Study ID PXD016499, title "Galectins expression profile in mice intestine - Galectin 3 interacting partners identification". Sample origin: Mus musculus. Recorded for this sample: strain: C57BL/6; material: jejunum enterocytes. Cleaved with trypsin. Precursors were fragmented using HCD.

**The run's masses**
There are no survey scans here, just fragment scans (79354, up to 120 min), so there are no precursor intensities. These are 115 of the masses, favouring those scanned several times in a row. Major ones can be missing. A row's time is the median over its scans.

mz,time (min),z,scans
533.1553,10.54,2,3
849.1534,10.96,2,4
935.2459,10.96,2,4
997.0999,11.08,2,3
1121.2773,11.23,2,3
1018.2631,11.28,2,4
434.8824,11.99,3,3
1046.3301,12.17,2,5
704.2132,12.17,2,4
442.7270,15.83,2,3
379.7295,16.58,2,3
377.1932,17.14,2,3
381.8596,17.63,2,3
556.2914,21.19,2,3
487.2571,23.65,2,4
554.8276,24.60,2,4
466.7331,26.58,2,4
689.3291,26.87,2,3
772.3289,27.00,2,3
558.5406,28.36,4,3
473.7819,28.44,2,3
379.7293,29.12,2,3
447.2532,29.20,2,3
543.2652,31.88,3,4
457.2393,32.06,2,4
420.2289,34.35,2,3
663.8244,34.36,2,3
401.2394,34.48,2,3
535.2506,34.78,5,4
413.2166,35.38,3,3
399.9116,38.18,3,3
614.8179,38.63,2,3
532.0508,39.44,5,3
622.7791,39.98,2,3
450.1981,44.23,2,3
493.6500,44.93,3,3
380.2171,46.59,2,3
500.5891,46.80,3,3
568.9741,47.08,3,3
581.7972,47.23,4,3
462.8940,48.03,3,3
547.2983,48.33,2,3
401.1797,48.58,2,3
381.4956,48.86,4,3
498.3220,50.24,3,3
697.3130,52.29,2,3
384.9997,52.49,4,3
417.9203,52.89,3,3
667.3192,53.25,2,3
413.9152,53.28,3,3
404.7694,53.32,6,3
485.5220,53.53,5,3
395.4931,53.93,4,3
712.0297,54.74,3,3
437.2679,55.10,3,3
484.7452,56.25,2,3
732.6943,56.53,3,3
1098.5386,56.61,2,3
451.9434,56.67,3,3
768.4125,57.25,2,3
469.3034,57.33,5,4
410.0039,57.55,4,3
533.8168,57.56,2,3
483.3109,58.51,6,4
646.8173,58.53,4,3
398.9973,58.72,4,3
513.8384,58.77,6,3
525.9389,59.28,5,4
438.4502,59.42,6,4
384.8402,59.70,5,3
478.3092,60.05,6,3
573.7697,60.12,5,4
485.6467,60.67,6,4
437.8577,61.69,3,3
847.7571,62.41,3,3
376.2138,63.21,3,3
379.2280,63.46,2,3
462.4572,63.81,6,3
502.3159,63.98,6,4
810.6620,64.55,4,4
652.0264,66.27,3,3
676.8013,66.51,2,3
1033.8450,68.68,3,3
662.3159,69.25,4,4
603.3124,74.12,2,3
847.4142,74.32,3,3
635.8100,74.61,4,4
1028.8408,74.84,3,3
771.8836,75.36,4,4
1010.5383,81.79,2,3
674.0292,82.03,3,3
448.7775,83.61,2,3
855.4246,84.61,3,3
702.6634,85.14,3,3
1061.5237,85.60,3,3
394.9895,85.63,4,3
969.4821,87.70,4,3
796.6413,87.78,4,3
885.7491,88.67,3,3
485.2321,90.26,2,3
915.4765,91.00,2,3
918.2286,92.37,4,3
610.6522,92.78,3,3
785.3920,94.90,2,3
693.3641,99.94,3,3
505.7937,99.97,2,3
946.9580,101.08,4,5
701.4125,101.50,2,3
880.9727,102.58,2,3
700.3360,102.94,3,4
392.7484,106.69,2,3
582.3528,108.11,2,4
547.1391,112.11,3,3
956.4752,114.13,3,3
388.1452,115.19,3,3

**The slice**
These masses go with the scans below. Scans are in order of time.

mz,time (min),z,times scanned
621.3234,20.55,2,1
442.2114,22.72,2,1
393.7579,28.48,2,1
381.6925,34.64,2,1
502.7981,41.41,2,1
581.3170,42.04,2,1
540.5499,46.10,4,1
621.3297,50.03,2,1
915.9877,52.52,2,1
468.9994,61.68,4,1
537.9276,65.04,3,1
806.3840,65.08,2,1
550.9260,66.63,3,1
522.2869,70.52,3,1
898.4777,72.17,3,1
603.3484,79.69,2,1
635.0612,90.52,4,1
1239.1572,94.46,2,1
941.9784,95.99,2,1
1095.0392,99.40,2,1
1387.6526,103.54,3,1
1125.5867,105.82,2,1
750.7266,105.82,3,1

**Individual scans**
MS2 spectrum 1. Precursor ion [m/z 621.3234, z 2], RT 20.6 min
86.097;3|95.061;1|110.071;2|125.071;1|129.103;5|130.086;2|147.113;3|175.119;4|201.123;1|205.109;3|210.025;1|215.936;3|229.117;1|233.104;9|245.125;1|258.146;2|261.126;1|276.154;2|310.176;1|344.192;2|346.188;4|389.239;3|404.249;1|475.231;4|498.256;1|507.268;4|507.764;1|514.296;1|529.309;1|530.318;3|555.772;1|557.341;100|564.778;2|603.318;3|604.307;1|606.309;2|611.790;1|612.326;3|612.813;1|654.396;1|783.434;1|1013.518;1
Ion assignments: y1 at 147.11, y2 at 276.15, y3 at 404.25, y5 at 654.40, y6 at 783.43, y8 at 1013.52, y8²⁺ at 507.27, y9²⁺ at 564.78, b2 at 229.12, y1-H2O at 129.10, y1-NH3 at 130.09, y2-H2O at 258.15, y8-H2O²⁺ at 498.26, y9-H2O²⁺ at 555.77, b8-NH3²⁺ at 475.23, a2 at 201.12, precursor-NH3²⁺ at 612.81, immonium L/I at 86.10, immonium H at 110.07
Proposed peptides:
  LDTEEHLKEK - almost certain

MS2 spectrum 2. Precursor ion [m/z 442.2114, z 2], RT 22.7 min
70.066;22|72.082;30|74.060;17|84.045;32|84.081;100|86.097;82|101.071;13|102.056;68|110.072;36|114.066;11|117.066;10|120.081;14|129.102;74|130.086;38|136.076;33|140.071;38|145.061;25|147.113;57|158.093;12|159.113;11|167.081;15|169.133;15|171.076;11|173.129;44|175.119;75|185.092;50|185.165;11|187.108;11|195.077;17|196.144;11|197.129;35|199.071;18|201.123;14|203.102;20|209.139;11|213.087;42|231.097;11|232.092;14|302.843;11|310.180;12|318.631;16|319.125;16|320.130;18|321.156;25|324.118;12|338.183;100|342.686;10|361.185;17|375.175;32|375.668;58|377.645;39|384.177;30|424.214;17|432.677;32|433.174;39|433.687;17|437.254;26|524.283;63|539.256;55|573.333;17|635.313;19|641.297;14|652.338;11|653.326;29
Ion assignments: y1 at 175.12, y2 at 338.18, y3 at 437.25, y4 at 524.28, y5 at 653.33, b2 at 231.10, y1-NH3 at 158.09, y2-NH3 at 321.16, y5-H2O at 635.31, b2-H2O at 213.09, a1 at 102.06, a2 at 203.10, immonium V at 72.08, immonium T at 74.06, immonium E-H2O at 84.05, immonium Y at 136.08
Proposed peptides:
  ETESVYR - highly likely

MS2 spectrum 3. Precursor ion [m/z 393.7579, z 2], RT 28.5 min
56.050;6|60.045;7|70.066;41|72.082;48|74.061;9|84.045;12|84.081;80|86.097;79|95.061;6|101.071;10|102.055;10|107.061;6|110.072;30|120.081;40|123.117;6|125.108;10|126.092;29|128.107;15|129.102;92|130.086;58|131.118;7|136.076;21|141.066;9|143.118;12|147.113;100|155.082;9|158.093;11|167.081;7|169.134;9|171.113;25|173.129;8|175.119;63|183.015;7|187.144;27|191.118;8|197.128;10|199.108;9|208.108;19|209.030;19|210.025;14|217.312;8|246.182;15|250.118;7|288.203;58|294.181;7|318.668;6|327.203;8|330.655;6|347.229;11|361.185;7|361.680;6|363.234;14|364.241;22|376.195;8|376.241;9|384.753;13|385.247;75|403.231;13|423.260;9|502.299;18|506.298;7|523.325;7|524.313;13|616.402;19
Ion assignments: y1 at 147.11, y2 at 246.18, y3 at 347.23, y6 at 616.40, b1 at 171.11, b3 at 327.20, y1-H2O at 129.10, y1-NH3 at 130.09, b4-NH3 at 423.26, b5-H2O at 523.33, b5-NH3 at 524.31, a1 at 143.12, precursor-H2O²⁺ at 384.75, precursor-NH3²⁺ at 385.25, immonium V at 72.08, immonium T at 74.06, immonium K-NH3 at 84.08, immonium L/I at 86.10
Proposed peptides:
  (+42.01)-KGVITVK - highly likely

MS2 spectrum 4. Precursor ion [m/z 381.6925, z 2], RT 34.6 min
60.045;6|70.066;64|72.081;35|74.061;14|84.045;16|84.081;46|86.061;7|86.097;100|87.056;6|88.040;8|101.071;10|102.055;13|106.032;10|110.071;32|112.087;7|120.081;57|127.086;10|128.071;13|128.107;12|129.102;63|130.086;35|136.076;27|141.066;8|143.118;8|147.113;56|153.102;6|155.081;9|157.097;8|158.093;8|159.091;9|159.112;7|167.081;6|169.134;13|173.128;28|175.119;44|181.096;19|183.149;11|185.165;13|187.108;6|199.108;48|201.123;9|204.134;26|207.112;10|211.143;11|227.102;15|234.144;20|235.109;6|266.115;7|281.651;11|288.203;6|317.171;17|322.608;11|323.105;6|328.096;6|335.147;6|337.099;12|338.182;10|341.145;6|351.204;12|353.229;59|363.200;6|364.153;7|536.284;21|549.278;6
Ion assignments: y1 at 147.11, y2 at 204.13, y3 at 351.20, y6 at 536.28, b2 at 227.10, b4 at 341.15, y1-H2O at 129.10, y1-NH3 at 130.09, y2-NH3 at 187.11, b3-H2O at 266.12, a1 at 128.07, a2 at 199.11, immonium E-H2O at 84.05, immonium K-NH3 at 84.08, immonium E at 102.06, immonium F at 120.08
Proposed peptides:
  (+26.02)-EAGGAFGK - more likely than not

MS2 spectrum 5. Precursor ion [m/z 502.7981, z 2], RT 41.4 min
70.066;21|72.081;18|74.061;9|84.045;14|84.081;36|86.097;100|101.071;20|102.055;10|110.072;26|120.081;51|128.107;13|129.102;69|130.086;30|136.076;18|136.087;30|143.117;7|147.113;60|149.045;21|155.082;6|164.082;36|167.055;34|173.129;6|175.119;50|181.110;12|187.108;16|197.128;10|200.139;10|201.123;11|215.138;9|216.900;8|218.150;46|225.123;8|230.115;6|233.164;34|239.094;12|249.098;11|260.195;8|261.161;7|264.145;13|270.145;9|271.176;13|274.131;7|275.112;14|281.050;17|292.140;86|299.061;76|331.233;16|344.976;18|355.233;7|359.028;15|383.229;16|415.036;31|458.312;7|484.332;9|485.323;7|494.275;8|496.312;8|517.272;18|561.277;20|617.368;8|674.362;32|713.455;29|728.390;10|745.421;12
Ion assignments: y1 at 147.11, y2 at 218.15, y3 at 331.23, y7 at 713.46, b1 at 164.08, b2 at 292.14, b5 at 561.28, b6 at 674.36, y1-H2O at 129.10, y1-NH3 at 130.09, y2-H2O at 200.14, y2-NH3 at 201.12, b2-H2O at 274.13, b2-NH3 at 275.11, a1 at 136.09, a2 at 264.15, internal PTA at 270.15, internal PTAI at 383.23, internal PTAII at 496.31, immonium P at 70.07, immonium T at 74.06, immonium Q-NH3 at 84.05, immonium K-NH3 at 84.08, immonium L/I at 86.10, immonium Q at 101.07, immonium H at 110.07
Proposed peptides:
  (+26.02)-HQPTAIIAK - highly likely

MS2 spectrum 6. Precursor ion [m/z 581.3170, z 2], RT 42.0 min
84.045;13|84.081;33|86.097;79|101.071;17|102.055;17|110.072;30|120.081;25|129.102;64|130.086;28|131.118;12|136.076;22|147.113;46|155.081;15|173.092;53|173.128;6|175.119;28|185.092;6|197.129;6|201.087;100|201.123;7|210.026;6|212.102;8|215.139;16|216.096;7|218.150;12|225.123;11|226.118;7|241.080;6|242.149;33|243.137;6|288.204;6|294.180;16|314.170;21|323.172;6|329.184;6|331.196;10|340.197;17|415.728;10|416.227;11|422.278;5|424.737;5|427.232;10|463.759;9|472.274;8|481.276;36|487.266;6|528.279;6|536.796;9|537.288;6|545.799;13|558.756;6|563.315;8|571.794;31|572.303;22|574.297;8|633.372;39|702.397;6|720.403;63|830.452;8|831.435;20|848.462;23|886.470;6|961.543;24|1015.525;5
Ion assignments: y1 at 147.11, y2 at 294.18, y3 at 422.28, y5 at 633.37, y6 at 720.40, y7 at 848.46, y7²⁺ at 424.74, y8 at 961.54, y8²⁺ at 481.28, y9²⁺ at 545.80, b2 at 201.09, b3 at 314.17, b9 at 1015.53, y1-H2O at 129.10, y1-NH3 at 130.09, y6-H2O at 702.40, y7-H2O at 830.45, y7-NH3 at 831.44, y7-H2O²⁺ at 415.73, y7-NH3²⁺ at 416.23, y8-H2O²⁺ at 472.27, y9-H2O²⁺ at 536.80, y9-NH3²⁺ at 537.29, a2 at 173.09, precursor-H2O²⁺ at 572.30, internal SP at 185.09, internal PN at 212.10, internal QS at 216.10, internal LQ at 242.15, internal LQS at 329.18, internal PNK at 340.20, internal SPNK at 427.23, internal PNKF at 487.27, immonium E-H2O at 84.05, immonium K-NH3 at 84.08, immonium L/I at 86.10, immonium Q at 101.07, immonium E at 102.06, immonium F at 120.08
Proposed peptides:
  AELQSPNKFK - almost certain

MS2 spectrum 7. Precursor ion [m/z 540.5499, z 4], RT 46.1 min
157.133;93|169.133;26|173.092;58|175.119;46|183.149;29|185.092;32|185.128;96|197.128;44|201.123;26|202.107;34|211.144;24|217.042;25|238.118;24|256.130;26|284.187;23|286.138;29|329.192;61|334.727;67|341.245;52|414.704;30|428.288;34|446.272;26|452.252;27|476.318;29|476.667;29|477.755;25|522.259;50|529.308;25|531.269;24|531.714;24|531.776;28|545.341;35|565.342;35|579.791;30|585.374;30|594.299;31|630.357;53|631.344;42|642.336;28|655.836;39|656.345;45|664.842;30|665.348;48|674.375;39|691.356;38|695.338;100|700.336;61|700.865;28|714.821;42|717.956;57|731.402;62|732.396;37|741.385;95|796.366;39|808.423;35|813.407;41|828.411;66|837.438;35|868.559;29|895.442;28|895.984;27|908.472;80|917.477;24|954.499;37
Ion assignments: y4 at 529.31, y5 at 630.36, y6 at 731.40, y11²⁺ at 642.34, y13²⁺ at 741.39, y16²⁺ at 895.98, b2 at 211.14, b6 at 565.34, y13-H2O²⁺ at 732.40, b13-H2O²⁺ at 656.35, a2 at 183.15
Proposed peptides:
  IPSAPVIPTHQTSVTTERPK - highly likely

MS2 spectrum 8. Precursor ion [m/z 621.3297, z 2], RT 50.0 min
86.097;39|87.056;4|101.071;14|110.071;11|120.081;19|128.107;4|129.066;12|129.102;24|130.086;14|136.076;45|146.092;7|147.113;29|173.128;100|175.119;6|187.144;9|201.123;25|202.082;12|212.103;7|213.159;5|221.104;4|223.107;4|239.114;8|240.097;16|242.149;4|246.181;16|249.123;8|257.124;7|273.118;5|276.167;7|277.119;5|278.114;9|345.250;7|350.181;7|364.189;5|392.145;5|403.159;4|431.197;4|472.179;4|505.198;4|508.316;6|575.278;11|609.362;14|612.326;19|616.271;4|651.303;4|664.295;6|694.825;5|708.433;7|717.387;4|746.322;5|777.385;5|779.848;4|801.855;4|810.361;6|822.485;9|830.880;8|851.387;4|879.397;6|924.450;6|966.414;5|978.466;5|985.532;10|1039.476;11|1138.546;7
Ion assignments: y1 at 147.11, y2 at 246.18, y3 at 345.25, y4 at 508.32, y5 at 609.36, y6 at 708.43, y8 at 985.53, b2 at 257.12, y1-H2O at 129.10, y1-NH3 at 130.09, b2-H2O at 239.11, b2-NH3 at 240.10, b3-NH3 at 403.16, b5-NH3 at 616.27, b7-H2O at 879.40, b8-H2O at 978.47, a1 at 101.07, precursor-H2O²⁺ at 612.33, internal VTY at 364.19, immonium N at 87.06, immonium Y at 136.08
Proposed peptides:
  QQYNVTYVVK - almost certain
Probable co-eluting peptide: FEDFEPSDTR (2+), giving y1 at 175.12, y2 at 276.17, b2 at 277.12, b3 at 392.15, y5 at 575.28, y7 at 851.39, y8 at 966.41

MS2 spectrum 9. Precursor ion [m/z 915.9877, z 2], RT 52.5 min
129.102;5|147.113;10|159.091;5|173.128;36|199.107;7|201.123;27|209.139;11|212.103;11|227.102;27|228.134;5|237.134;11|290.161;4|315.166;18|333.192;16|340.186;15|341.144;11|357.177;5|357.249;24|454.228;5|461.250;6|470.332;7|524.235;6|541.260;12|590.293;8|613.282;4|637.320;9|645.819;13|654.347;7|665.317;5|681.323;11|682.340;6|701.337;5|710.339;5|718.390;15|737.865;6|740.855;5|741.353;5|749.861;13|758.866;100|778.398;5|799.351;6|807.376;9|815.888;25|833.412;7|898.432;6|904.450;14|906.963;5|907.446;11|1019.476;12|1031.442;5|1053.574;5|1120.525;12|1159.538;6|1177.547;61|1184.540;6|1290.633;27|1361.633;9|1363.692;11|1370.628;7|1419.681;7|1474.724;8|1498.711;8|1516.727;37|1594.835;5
Ion assignments: y1 at 147.11, y3 at 357.25, y4 at 470.33, y9 at 1053.57, y14 at 1594.84, b2 at 237.13, b6 at 665.32, b7 at 778.40, b12 at 1361.63, b12²⁺ at 681.32, b13 at 1474.72, b13²⁺ at 737.87, y1-H2O at 129.10, b3-H2O at 290.16, a2 at 209.14, a6 at 637.32
Proposed peptides:
  HVAGHYISPFHDIPLK - highly likely

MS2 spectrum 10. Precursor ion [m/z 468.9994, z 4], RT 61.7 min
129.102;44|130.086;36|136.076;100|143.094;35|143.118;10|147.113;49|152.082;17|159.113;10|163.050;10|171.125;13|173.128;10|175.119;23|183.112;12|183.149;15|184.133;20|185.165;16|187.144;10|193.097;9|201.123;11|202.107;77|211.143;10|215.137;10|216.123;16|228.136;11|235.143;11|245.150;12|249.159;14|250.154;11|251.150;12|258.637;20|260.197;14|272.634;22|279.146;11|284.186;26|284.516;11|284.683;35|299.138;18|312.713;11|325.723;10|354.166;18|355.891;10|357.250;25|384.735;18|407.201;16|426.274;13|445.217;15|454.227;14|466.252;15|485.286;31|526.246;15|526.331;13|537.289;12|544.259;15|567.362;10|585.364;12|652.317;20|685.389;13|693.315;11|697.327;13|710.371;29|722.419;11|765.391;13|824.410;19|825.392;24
Compared with scan 9, this peptide measures about 42.01 Da heavier. The peaks in common include scan 9's y1 and y3. Shifted by that mass: scan 9's b2 to 279.15.
Ion assignments: y1 at 147.11, y2 at 260.20, y3 at 357.25, y5 at 585.36, y6 at 722.42, b2 at 279.15, b4 at 407.20, b5 at 544.26, b5²⁺ at 272.63, b6²⁺ at 354.17, b8²⁺ at 454.23, y1-H2O at 129.10, y1-NH3 at 130.09, b5-H2O at 526.25, b8-H2O²⁺ at 445.22, b12-H2O²⁺ at 693.32, a1 at 152.08, a2 at 251.15, internal VAG at 228.14, immonium Y at 136.08
Proposed peptides:
  (+42.01)-HVAGHYISPFHDIPLK - highly likely

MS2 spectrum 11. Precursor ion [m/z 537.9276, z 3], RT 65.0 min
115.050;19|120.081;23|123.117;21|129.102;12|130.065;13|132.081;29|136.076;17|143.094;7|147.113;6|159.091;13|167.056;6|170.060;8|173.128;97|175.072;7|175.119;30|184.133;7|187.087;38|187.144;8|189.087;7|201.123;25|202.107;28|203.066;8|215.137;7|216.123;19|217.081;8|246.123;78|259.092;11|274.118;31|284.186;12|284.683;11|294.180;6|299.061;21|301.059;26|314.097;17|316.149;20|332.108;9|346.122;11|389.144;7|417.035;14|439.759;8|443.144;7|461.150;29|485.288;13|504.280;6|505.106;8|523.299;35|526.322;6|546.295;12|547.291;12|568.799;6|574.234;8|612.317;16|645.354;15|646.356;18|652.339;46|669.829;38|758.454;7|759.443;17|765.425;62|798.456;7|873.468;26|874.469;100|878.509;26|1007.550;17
Ion assignments: y1 at 175.12, y4 at 523.30, y5 at 652.34, y6 at 765.43, y7 at 878.51, y7²⁺ at 439.76, y8 at 1007.55, y8²⁺ at 504.28, y9²⁺ at 568.80, y10²⁺ at 612.32, y11²⁺ at 669.83, b2 at 274.12, b3 at 389.14, a2 at 246.12, internal DSE-H2O at 314.10, internal DSE at 332.11, internal SEE at 346.12, internal DSEE at 461.15, immonium Y at 136.08, immonium W at 159.09
Proposed peptides:
  SWDSEEILEGYKR - almost certain

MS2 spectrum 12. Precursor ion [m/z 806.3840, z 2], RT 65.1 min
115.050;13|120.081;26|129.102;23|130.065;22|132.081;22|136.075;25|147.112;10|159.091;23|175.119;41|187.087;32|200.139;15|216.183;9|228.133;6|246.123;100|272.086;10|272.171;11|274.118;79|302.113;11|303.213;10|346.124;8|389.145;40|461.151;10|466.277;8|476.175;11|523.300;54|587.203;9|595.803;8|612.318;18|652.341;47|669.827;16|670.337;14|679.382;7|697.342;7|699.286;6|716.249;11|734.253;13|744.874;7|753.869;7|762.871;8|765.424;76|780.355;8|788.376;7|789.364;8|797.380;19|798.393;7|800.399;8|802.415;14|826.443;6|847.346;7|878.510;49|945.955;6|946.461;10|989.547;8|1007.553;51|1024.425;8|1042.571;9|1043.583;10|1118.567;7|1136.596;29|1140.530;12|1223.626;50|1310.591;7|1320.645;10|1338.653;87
The same neutral mass as scan 11, in a different charge state and at about the same time. The peaks in common include that scan's y1, y4, y5, y6, y7, y8, y10²⁺ and y11²⁺.
Ion assignments: y1 at 175.12, y2 at 303.21, y3 at 466.28, y4 at 523.30, y5 at 652.34, y6 at 765.42, y7 at 878.51, y8 at 1007.55, y9 at 1136.60, y10 at 1223.63, y10²⁺ at 612.32, y11 at 1338.65, y11²⁺ at 669.83, y12²⁺ at 762.87, b2 at 274.12, b3 at 389.15, b4 at 476.18, b7 at 847.35, y8-H2O at 989.55, y11-H2O at 1320.65, y12-H2O²⁺ at 753.87, b6-H2O at 716.25, a2 at 246.12, precursor-H2O²⁺ at 797.38, internal WD at 302.11, internal SEE at 346.12, internal DSEE at 461.15, immonium Y at 136.08, immonium W at 159.09
Proposed peptides:
  SWDSEEILEGYKR - almost certain

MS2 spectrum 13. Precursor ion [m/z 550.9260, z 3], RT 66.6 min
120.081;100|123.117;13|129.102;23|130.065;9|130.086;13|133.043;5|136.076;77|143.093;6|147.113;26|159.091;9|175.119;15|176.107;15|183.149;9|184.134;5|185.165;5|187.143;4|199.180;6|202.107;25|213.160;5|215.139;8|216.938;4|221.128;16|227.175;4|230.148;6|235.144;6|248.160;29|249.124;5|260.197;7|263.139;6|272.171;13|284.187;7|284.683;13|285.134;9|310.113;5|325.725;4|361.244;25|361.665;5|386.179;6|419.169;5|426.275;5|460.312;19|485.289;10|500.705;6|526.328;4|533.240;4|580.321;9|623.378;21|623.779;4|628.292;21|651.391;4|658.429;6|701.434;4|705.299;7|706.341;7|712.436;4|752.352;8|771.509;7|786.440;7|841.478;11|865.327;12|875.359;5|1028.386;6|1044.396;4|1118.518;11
Ion assignments: y1 at 147.11, y2 at 248.16, y3 at 361.24, y4 at 460.31, y5 at 623.38, y6 at 786.44, y9 at 1118.52, y10²⁺ at 628.29, y12²⁺ at 752.35, b2 at 249.12, b6 at 705.30, b7 at 865.33, b8 at 1028.39, y1-H2O at 129.10, y1-NH3 at 130.09, y2-H2O at 230.15, a2 at 221.13, internal VL-CO at 185.17, internal LT-CO at 187.14, internal VL at 213.16, internal LT at 215.14, internal YV-CO at 235.14, internal YV at 263.14, internal FH at 285.13, internal HGD at 310.11, internal TFH at 386.18, immonium F at 120.08, immonium C(cam) at 133.04, immonium Y at 136.08
Proposed peptides:
  FTFHGDC(+57.02)YYVLTK - almost certain

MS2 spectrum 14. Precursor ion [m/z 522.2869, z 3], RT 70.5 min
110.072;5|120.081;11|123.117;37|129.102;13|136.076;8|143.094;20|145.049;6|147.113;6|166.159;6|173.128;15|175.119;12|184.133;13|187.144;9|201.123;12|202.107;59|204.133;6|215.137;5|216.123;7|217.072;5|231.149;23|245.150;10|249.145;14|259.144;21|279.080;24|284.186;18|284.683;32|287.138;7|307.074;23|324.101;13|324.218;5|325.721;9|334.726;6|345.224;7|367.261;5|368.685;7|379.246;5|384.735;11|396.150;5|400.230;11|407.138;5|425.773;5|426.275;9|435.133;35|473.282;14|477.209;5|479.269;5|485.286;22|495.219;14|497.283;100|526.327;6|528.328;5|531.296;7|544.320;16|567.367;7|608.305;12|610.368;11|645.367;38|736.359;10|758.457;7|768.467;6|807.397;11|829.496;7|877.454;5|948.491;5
Ion assignments: y1 at 175.12, y3 at 345.22, y4 at 473.28, y5 at 544.32, y6 at 645.37, y7 at 758.46, y8 at 829.50, y13³⁺ at 479.27, b3 at 396.15, b4 at 495.22, b5 at 608.31, b6 at 736.36, b6²⁺ at 368.69, b7 at 807.40, b4-H2O at 477.21, immonium H at 110.07
Proposed peptides:
  (+42.01)-SHEVIQALTAQGIR - highly likely

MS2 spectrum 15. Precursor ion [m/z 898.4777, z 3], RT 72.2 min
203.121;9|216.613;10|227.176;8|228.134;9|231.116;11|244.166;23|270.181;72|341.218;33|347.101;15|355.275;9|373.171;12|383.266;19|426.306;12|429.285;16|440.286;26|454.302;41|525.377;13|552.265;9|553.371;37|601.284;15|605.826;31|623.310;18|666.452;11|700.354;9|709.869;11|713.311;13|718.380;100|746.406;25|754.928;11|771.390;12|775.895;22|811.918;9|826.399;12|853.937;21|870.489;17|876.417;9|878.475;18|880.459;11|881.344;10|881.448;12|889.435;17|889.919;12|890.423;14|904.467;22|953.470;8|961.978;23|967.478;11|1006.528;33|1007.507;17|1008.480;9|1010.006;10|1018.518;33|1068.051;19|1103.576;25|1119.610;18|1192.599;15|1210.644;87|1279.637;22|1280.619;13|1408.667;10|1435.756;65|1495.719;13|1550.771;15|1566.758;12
Ion assignments: y2 at 244.17, y4 at 429.29, y7 at 746.41, b3 at 270.18, b4 at 383.27, b5 at 454.30, b6 at 553.37, b7 at 666.45, a5 at 426.31, a6 at 525.38
Proposed peptides:
  GVLIAVLDTGVDPGAPGM(+57.02)QVTTDGKPK - less likely
  GVLIAVLD(+57.02)TGVDPGAPGMQVTTDGKPK - less likely
  GVLIAVLDTGVD(+57.02)PGAPGMQVTTDGKPK - less likely
The doubt is over which residue is modified.

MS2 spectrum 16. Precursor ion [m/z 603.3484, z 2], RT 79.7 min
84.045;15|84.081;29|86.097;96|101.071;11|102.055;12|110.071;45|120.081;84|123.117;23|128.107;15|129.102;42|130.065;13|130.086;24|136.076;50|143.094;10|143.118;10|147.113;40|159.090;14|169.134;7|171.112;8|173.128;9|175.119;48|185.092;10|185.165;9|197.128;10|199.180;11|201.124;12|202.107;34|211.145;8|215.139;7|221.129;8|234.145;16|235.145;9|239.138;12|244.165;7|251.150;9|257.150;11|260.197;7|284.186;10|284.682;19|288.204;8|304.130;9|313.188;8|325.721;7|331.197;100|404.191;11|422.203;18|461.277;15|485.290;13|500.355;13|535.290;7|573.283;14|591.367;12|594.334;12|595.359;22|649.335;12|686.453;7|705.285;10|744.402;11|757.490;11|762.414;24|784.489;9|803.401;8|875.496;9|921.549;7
Ion assignments: y1 at 147.11, y2 at 234.15, y3 at 331.20, y7 at 784.49, y8 at 921.55, y8²⁺ at 461.28, b3 at 422.20, b4 at 535.29, b5 at 649.34, b6 at 762.41, b7 at 875.50, y1-H2O at 129.10, y1-NH3 at 130.09, y3-H2O at 313.19, b3-H2O at 404.19, b6-H2O at 744.40, a2 at 257.15, precursor-H2O²⁺ at 594.33, immonium E-H2O at 84.05, immonium K-NH3 at 84.08, immonium L/I at 86.10, immonium E at 102.06, immonium H at 110.07
Proposed peptides:
  (+42.01)-ELHINLIPSK - more likely than not

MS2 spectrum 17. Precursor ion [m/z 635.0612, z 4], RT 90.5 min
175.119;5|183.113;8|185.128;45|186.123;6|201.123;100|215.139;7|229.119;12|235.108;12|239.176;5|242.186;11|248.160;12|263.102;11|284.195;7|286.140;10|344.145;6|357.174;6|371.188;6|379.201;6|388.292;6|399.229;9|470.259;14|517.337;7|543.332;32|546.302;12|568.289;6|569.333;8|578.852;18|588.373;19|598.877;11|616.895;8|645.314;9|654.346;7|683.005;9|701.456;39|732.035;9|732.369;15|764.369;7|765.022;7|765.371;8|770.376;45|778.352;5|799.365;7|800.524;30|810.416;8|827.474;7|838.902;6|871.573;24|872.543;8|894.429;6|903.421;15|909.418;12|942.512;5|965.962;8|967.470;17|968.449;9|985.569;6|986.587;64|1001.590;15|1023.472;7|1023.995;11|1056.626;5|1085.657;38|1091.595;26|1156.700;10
Ion assignments: y2 at 248.16, y3 at 379.20, y13²⁺ at 838.90, y14²⁺ at 903.42, y15²⁺ at 967.47, y15³⁺ at 645.31, y16³⁺ at 683.01, y17³⁺ at 732.04, y18³⁺ at 770.38, b2 at 229.12, b3 at 344.15, b14²⁺ at 894.43, b16²⁺ at 1023.47, y12-H2O²⁺ at 765.37, a2 at 201.12, internal RFLE at 546.30, y17³⁺ iso1 at 732.37
Proposed peptides:
  DIDFLKEEEHDRFLEEIMTK - almost certain

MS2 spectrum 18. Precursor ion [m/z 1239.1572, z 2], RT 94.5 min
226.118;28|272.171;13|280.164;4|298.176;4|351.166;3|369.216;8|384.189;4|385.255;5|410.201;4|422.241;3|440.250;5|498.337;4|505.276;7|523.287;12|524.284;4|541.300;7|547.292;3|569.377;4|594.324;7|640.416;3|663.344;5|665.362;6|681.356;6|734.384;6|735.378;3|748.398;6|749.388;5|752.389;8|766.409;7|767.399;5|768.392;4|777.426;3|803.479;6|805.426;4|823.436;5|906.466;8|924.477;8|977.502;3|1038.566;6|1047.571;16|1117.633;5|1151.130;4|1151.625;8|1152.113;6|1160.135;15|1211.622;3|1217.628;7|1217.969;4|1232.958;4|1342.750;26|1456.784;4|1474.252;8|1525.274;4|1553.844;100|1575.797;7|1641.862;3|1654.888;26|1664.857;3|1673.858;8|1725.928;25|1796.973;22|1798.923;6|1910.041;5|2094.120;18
Ion assignments: y2 at 272.17, y3 at 385.26, y4 at 498.34, y5 at 569.38, y6 at 640.42, y7 at 803.48, y10 at 1117.63, y13 at 1342.75, y14 at 1456.78, y15 at 1553.84, y15²⁺ at 777.43, y16 at 1654.89, y17 at 1725.93, y18 at 1796.97, y19 at 1910.04, y21 at 2094.12, y21²⁺ at 1047.57, y23²⁺ at 1160.14, b4 at 384.19, b7 at 681.36, b8 at 752.39, b9 at 823.44, b10 at 924.48, b17 at 1575.80, y21-H2O²⁺ at 1038.57, y23-H2O²⁺ at 1151.13, y23-NH3²⁺ at 1151.63, b7-H2O at 663.34, b8-H2O at 734.38, b8-NH3 at 735.38, b9-H2O at 805.43, b10-H2O at 906.47, internal PQ at 226.12, internal PSL-H2O at 280.16, internal PSL at 298.18, internal PSLA at 369.22, internal PQPS at 410.20, internal PSLAA at 440.25, internal PQPSL at 523.29, internal PSLAAT at 541.30, internal PQPSLA at 594.32
Proposed peptides:
  SAPQPSLAATPNPGASQVYAALLPR - almost certain

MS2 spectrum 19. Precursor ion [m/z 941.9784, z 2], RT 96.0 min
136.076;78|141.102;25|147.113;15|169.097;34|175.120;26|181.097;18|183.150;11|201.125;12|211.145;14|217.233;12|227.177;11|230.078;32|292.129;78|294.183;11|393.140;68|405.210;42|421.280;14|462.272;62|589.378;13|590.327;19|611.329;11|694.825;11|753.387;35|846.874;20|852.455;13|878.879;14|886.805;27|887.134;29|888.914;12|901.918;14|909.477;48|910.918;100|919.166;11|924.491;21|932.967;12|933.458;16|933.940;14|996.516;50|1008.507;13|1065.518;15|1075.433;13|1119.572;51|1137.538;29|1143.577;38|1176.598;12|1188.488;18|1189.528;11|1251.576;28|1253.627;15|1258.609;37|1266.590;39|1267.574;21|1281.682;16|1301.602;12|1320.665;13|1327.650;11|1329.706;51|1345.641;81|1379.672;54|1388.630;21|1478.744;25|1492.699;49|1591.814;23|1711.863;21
Ion assignments: y1 at 175.12, y8 at 1008.51, y9 at 1137.54, y10 at 1266.59, y11 at 1379.67, y12 at 1478.74, y13 at 1591.81, b2 at 292.13, b3 at 405.21, precursor-H2O²⁺ at 932.97, precursor-NH3²⁺ at 933.46, immonium Y at 136.08
Proposed peptides:
  YQLVLEEDETIEFVR - almost certain

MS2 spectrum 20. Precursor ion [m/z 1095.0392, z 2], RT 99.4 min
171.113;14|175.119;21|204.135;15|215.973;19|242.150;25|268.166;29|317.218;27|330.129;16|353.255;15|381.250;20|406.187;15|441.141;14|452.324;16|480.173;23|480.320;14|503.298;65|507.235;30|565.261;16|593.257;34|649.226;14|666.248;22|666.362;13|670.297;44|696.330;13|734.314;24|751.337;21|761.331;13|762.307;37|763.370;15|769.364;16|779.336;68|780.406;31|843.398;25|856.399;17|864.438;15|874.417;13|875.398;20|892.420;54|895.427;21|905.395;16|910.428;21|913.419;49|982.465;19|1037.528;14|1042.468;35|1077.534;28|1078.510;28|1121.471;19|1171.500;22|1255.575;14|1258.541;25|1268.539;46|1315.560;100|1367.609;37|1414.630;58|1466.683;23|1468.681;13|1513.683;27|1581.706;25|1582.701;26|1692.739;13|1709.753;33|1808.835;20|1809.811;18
Ion assignments: y1 at 175.12, y7 at 905.40, y9 at 1121.47, y10 at 1268.54, y11 at 1367.61, y12 at 1466.68, y13 at 1581.71, y14 at 1709.75, y15 at 1808.84, b3 at 268.17, b4 at 381.25, b5 at 480.32, y14-NH3 at 1692.74, a4 at 353.26, a5 at 452.32, y13 iso1 at 1582.70
Proposed peptides:
  GPLLVQDVVFTDEMAHFDR - almost certain

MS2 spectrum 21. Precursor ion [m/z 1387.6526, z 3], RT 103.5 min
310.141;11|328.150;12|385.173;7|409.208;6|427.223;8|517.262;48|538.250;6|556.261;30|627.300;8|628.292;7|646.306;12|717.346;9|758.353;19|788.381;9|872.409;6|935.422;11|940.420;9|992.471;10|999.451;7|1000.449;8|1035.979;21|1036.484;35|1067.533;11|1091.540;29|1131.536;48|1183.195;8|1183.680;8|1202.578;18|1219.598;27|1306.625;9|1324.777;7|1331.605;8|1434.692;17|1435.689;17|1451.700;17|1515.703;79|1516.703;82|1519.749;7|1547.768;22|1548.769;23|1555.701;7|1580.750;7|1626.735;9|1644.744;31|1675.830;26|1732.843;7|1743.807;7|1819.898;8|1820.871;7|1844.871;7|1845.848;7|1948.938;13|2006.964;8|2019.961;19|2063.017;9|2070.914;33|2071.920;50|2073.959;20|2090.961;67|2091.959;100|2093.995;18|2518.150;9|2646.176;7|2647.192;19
Ion assignments: y5 at 517.26, y6 at 646.31, y7 at 717.35, y8 at 788.38, y9 at 935.42, y11 at 1131.54, y12 at 1202.58, y13 at 1331.61, y15 at 1515.70, y15²⁺ at 758.35, y16 at 1644.74, y17 at 1743.81, y17²⁺ at 872.41, y18 at 1844.87, y20²⁺ at 1035.98, b8 at 992.47, b9 at 1091.54, b10 at 1219.60, b11 at 1306.63, b12 at 1434.69, b13 at 1547.77, b14 at 1675.83, b15 at 1732.84, b16 at 1819.90, b17 at 1948.94, b18 at 2019.96, y6-H2O at 628.29, y11-CH4SO at 1067.53, y15-CH4SO at 1451.70, y16-CH4SO at 1580.75, y16-H2O at 1626.74, y20-CH4SO at 2006.96, b19-NH3 at 2073.96, internal PET-H2O at 310.14, internal PET at 328.15, internal PSEA at 385.17, internal PETVE at 556.26, y20²⁺ iso1 at 1036.48, b12 iso1 at 1435.69, y15 iso1 at 1516.70, b13 iso1 at 1548.77
Proposed peptides:
  DLESLRDYVQSQLQGSEAAPETVEPSEAPVM(+15.99)AAEPTGDK - almost certain

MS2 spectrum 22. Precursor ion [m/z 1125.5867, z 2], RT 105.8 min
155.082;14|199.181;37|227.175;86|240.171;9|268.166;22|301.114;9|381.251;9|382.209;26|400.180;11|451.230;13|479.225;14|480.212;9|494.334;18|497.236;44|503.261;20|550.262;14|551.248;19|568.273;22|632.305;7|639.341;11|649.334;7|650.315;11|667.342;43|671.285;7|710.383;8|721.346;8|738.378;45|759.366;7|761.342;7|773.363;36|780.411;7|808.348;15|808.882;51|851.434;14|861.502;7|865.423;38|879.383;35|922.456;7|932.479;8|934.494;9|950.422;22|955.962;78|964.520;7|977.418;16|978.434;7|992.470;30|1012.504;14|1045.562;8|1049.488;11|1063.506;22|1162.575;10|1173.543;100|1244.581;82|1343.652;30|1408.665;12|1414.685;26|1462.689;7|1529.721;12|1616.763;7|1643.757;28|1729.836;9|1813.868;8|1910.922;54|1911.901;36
Ion assignments: y4 at 503.26, y5 at 632.31, y6 at 761.34, y8 at 977.42, y10 at 1173.54, y11 at 1244.58, y12 at 1343.65, y13 at 1414.69, y14 at 1529.72, y15 at 1643.76, y17 at 1813.87, y18 at 1910.92, y18²⁺ at 955.96, y19²⁺ at 1012.50, b2 at 227.18, b5 at 494.33, a2 at 199.18, internal PG at 155.08, internal IPG at 268.17, internal NDA at 301.11, internal LIPG at 381.25, internal PGIN at 382.21, internal GIND at 400.18, internal EHAL at 451.23, internal PGIND at 497.24, internal PGINDA at 568.27, internal PVTDEE at 671.29
Proposed peptides:
  ILIPGINDAVAPVTDEEHALY - almost certain

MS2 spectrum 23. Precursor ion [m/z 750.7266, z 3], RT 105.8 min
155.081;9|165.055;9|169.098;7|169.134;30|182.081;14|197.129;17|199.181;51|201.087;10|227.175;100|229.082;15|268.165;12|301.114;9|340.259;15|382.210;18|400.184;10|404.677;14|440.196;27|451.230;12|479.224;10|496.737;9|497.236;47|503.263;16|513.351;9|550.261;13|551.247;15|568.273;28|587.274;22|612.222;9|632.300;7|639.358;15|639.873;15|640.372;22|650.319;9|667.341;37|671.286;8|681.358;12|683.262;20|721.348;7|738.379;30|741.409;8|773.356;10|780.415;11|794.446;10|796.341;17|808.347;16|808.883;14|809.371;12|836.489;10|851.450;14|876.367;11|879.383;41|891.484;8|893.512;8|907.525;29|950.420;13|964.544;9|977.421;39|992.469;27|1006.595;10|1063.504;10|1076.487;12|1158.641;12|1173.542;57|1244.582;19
Same neutral mass as scan 22, at another charge and at about the same time. Shared peaks include scan 22's b2, y4, y5, y8, y10 and y11.
Ion assignments: y1 at 182.08, y4 at 503.26, y5 at 632.30, y7 at 876.37, y8 at 977.42, y9 at 1076.49, y10 at 1173.54, y10²⁺ at 587.27, y11 at 1244.58, b2 at 227.18, b3 at 340.26, b8 at 836.49, b9 at 907.53, b10 at 1006.60, a2 at 199.18, internal IPG at 268.17, internal NDA at 301.11, internal PGIN at 382.21, internal GIND at 400.18, internal EHAL at 451.23, internal PGIND at 497.24, internal PGINDA at 568.27, internal PVTDEE at 671.29
Proposed peptides:
  ILIPGINDAVAPVTDEEHALY - almost certain

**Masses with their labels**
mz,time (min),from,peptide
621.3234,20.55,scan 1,LDTEEHLKEK
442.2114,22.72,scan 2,ETESVYR
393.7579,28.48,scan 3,(+42.01)-KGVITVK
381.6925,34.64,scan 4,(+26.02)-EAGGAFGK (uncertain)
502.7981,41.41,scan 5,(+26.02)-HQPTAIIAK
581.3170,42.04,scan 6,AELQSPNKFK
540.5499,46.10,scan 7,IPSAPVIPTHQTSVTTERPK
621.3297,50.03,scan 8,QQYNVTYVVK
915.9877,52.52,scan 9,HVAGHYISPFHDIPLK
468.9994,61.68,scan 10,(+42.01)-HVAGHYISPFHDIPLK
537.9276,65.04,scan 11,SWDSEEILEGYKR
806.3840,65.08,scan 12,SWDSEEILEGYKR
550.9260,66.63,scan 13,FTFHGDC(+57.02)YYVLTK
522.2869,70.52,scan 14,(+42.01)-SHEVIQALTAQGIR
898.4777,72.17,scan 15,GVLIAVLDTGVDPGAPGM(+57.02)QVTTDGKPK (only a guess)
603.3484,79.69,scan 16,(+42.01)-ELHINLIPSK (uncertain)
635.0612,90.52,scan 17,DIDFLKEEEHDRFLEEIMTK
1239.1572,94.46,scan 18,SAPQPSLAATPNPGASQVYAALLPR
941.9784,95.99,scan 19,YQLVLEEDETIEFVR
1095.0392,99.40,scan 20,GPLLVQDVVFTDEMAHFDR
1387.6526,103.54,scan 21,DLESLRDYVQSQLQGSEAAPETVEPSEAPVM(+15.99)AAEPTGDK
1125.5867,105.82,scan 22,ILIPGINDAVAPVTDEEHALY
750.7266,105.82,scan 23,ILIPGINDAVAPVTDEEHALY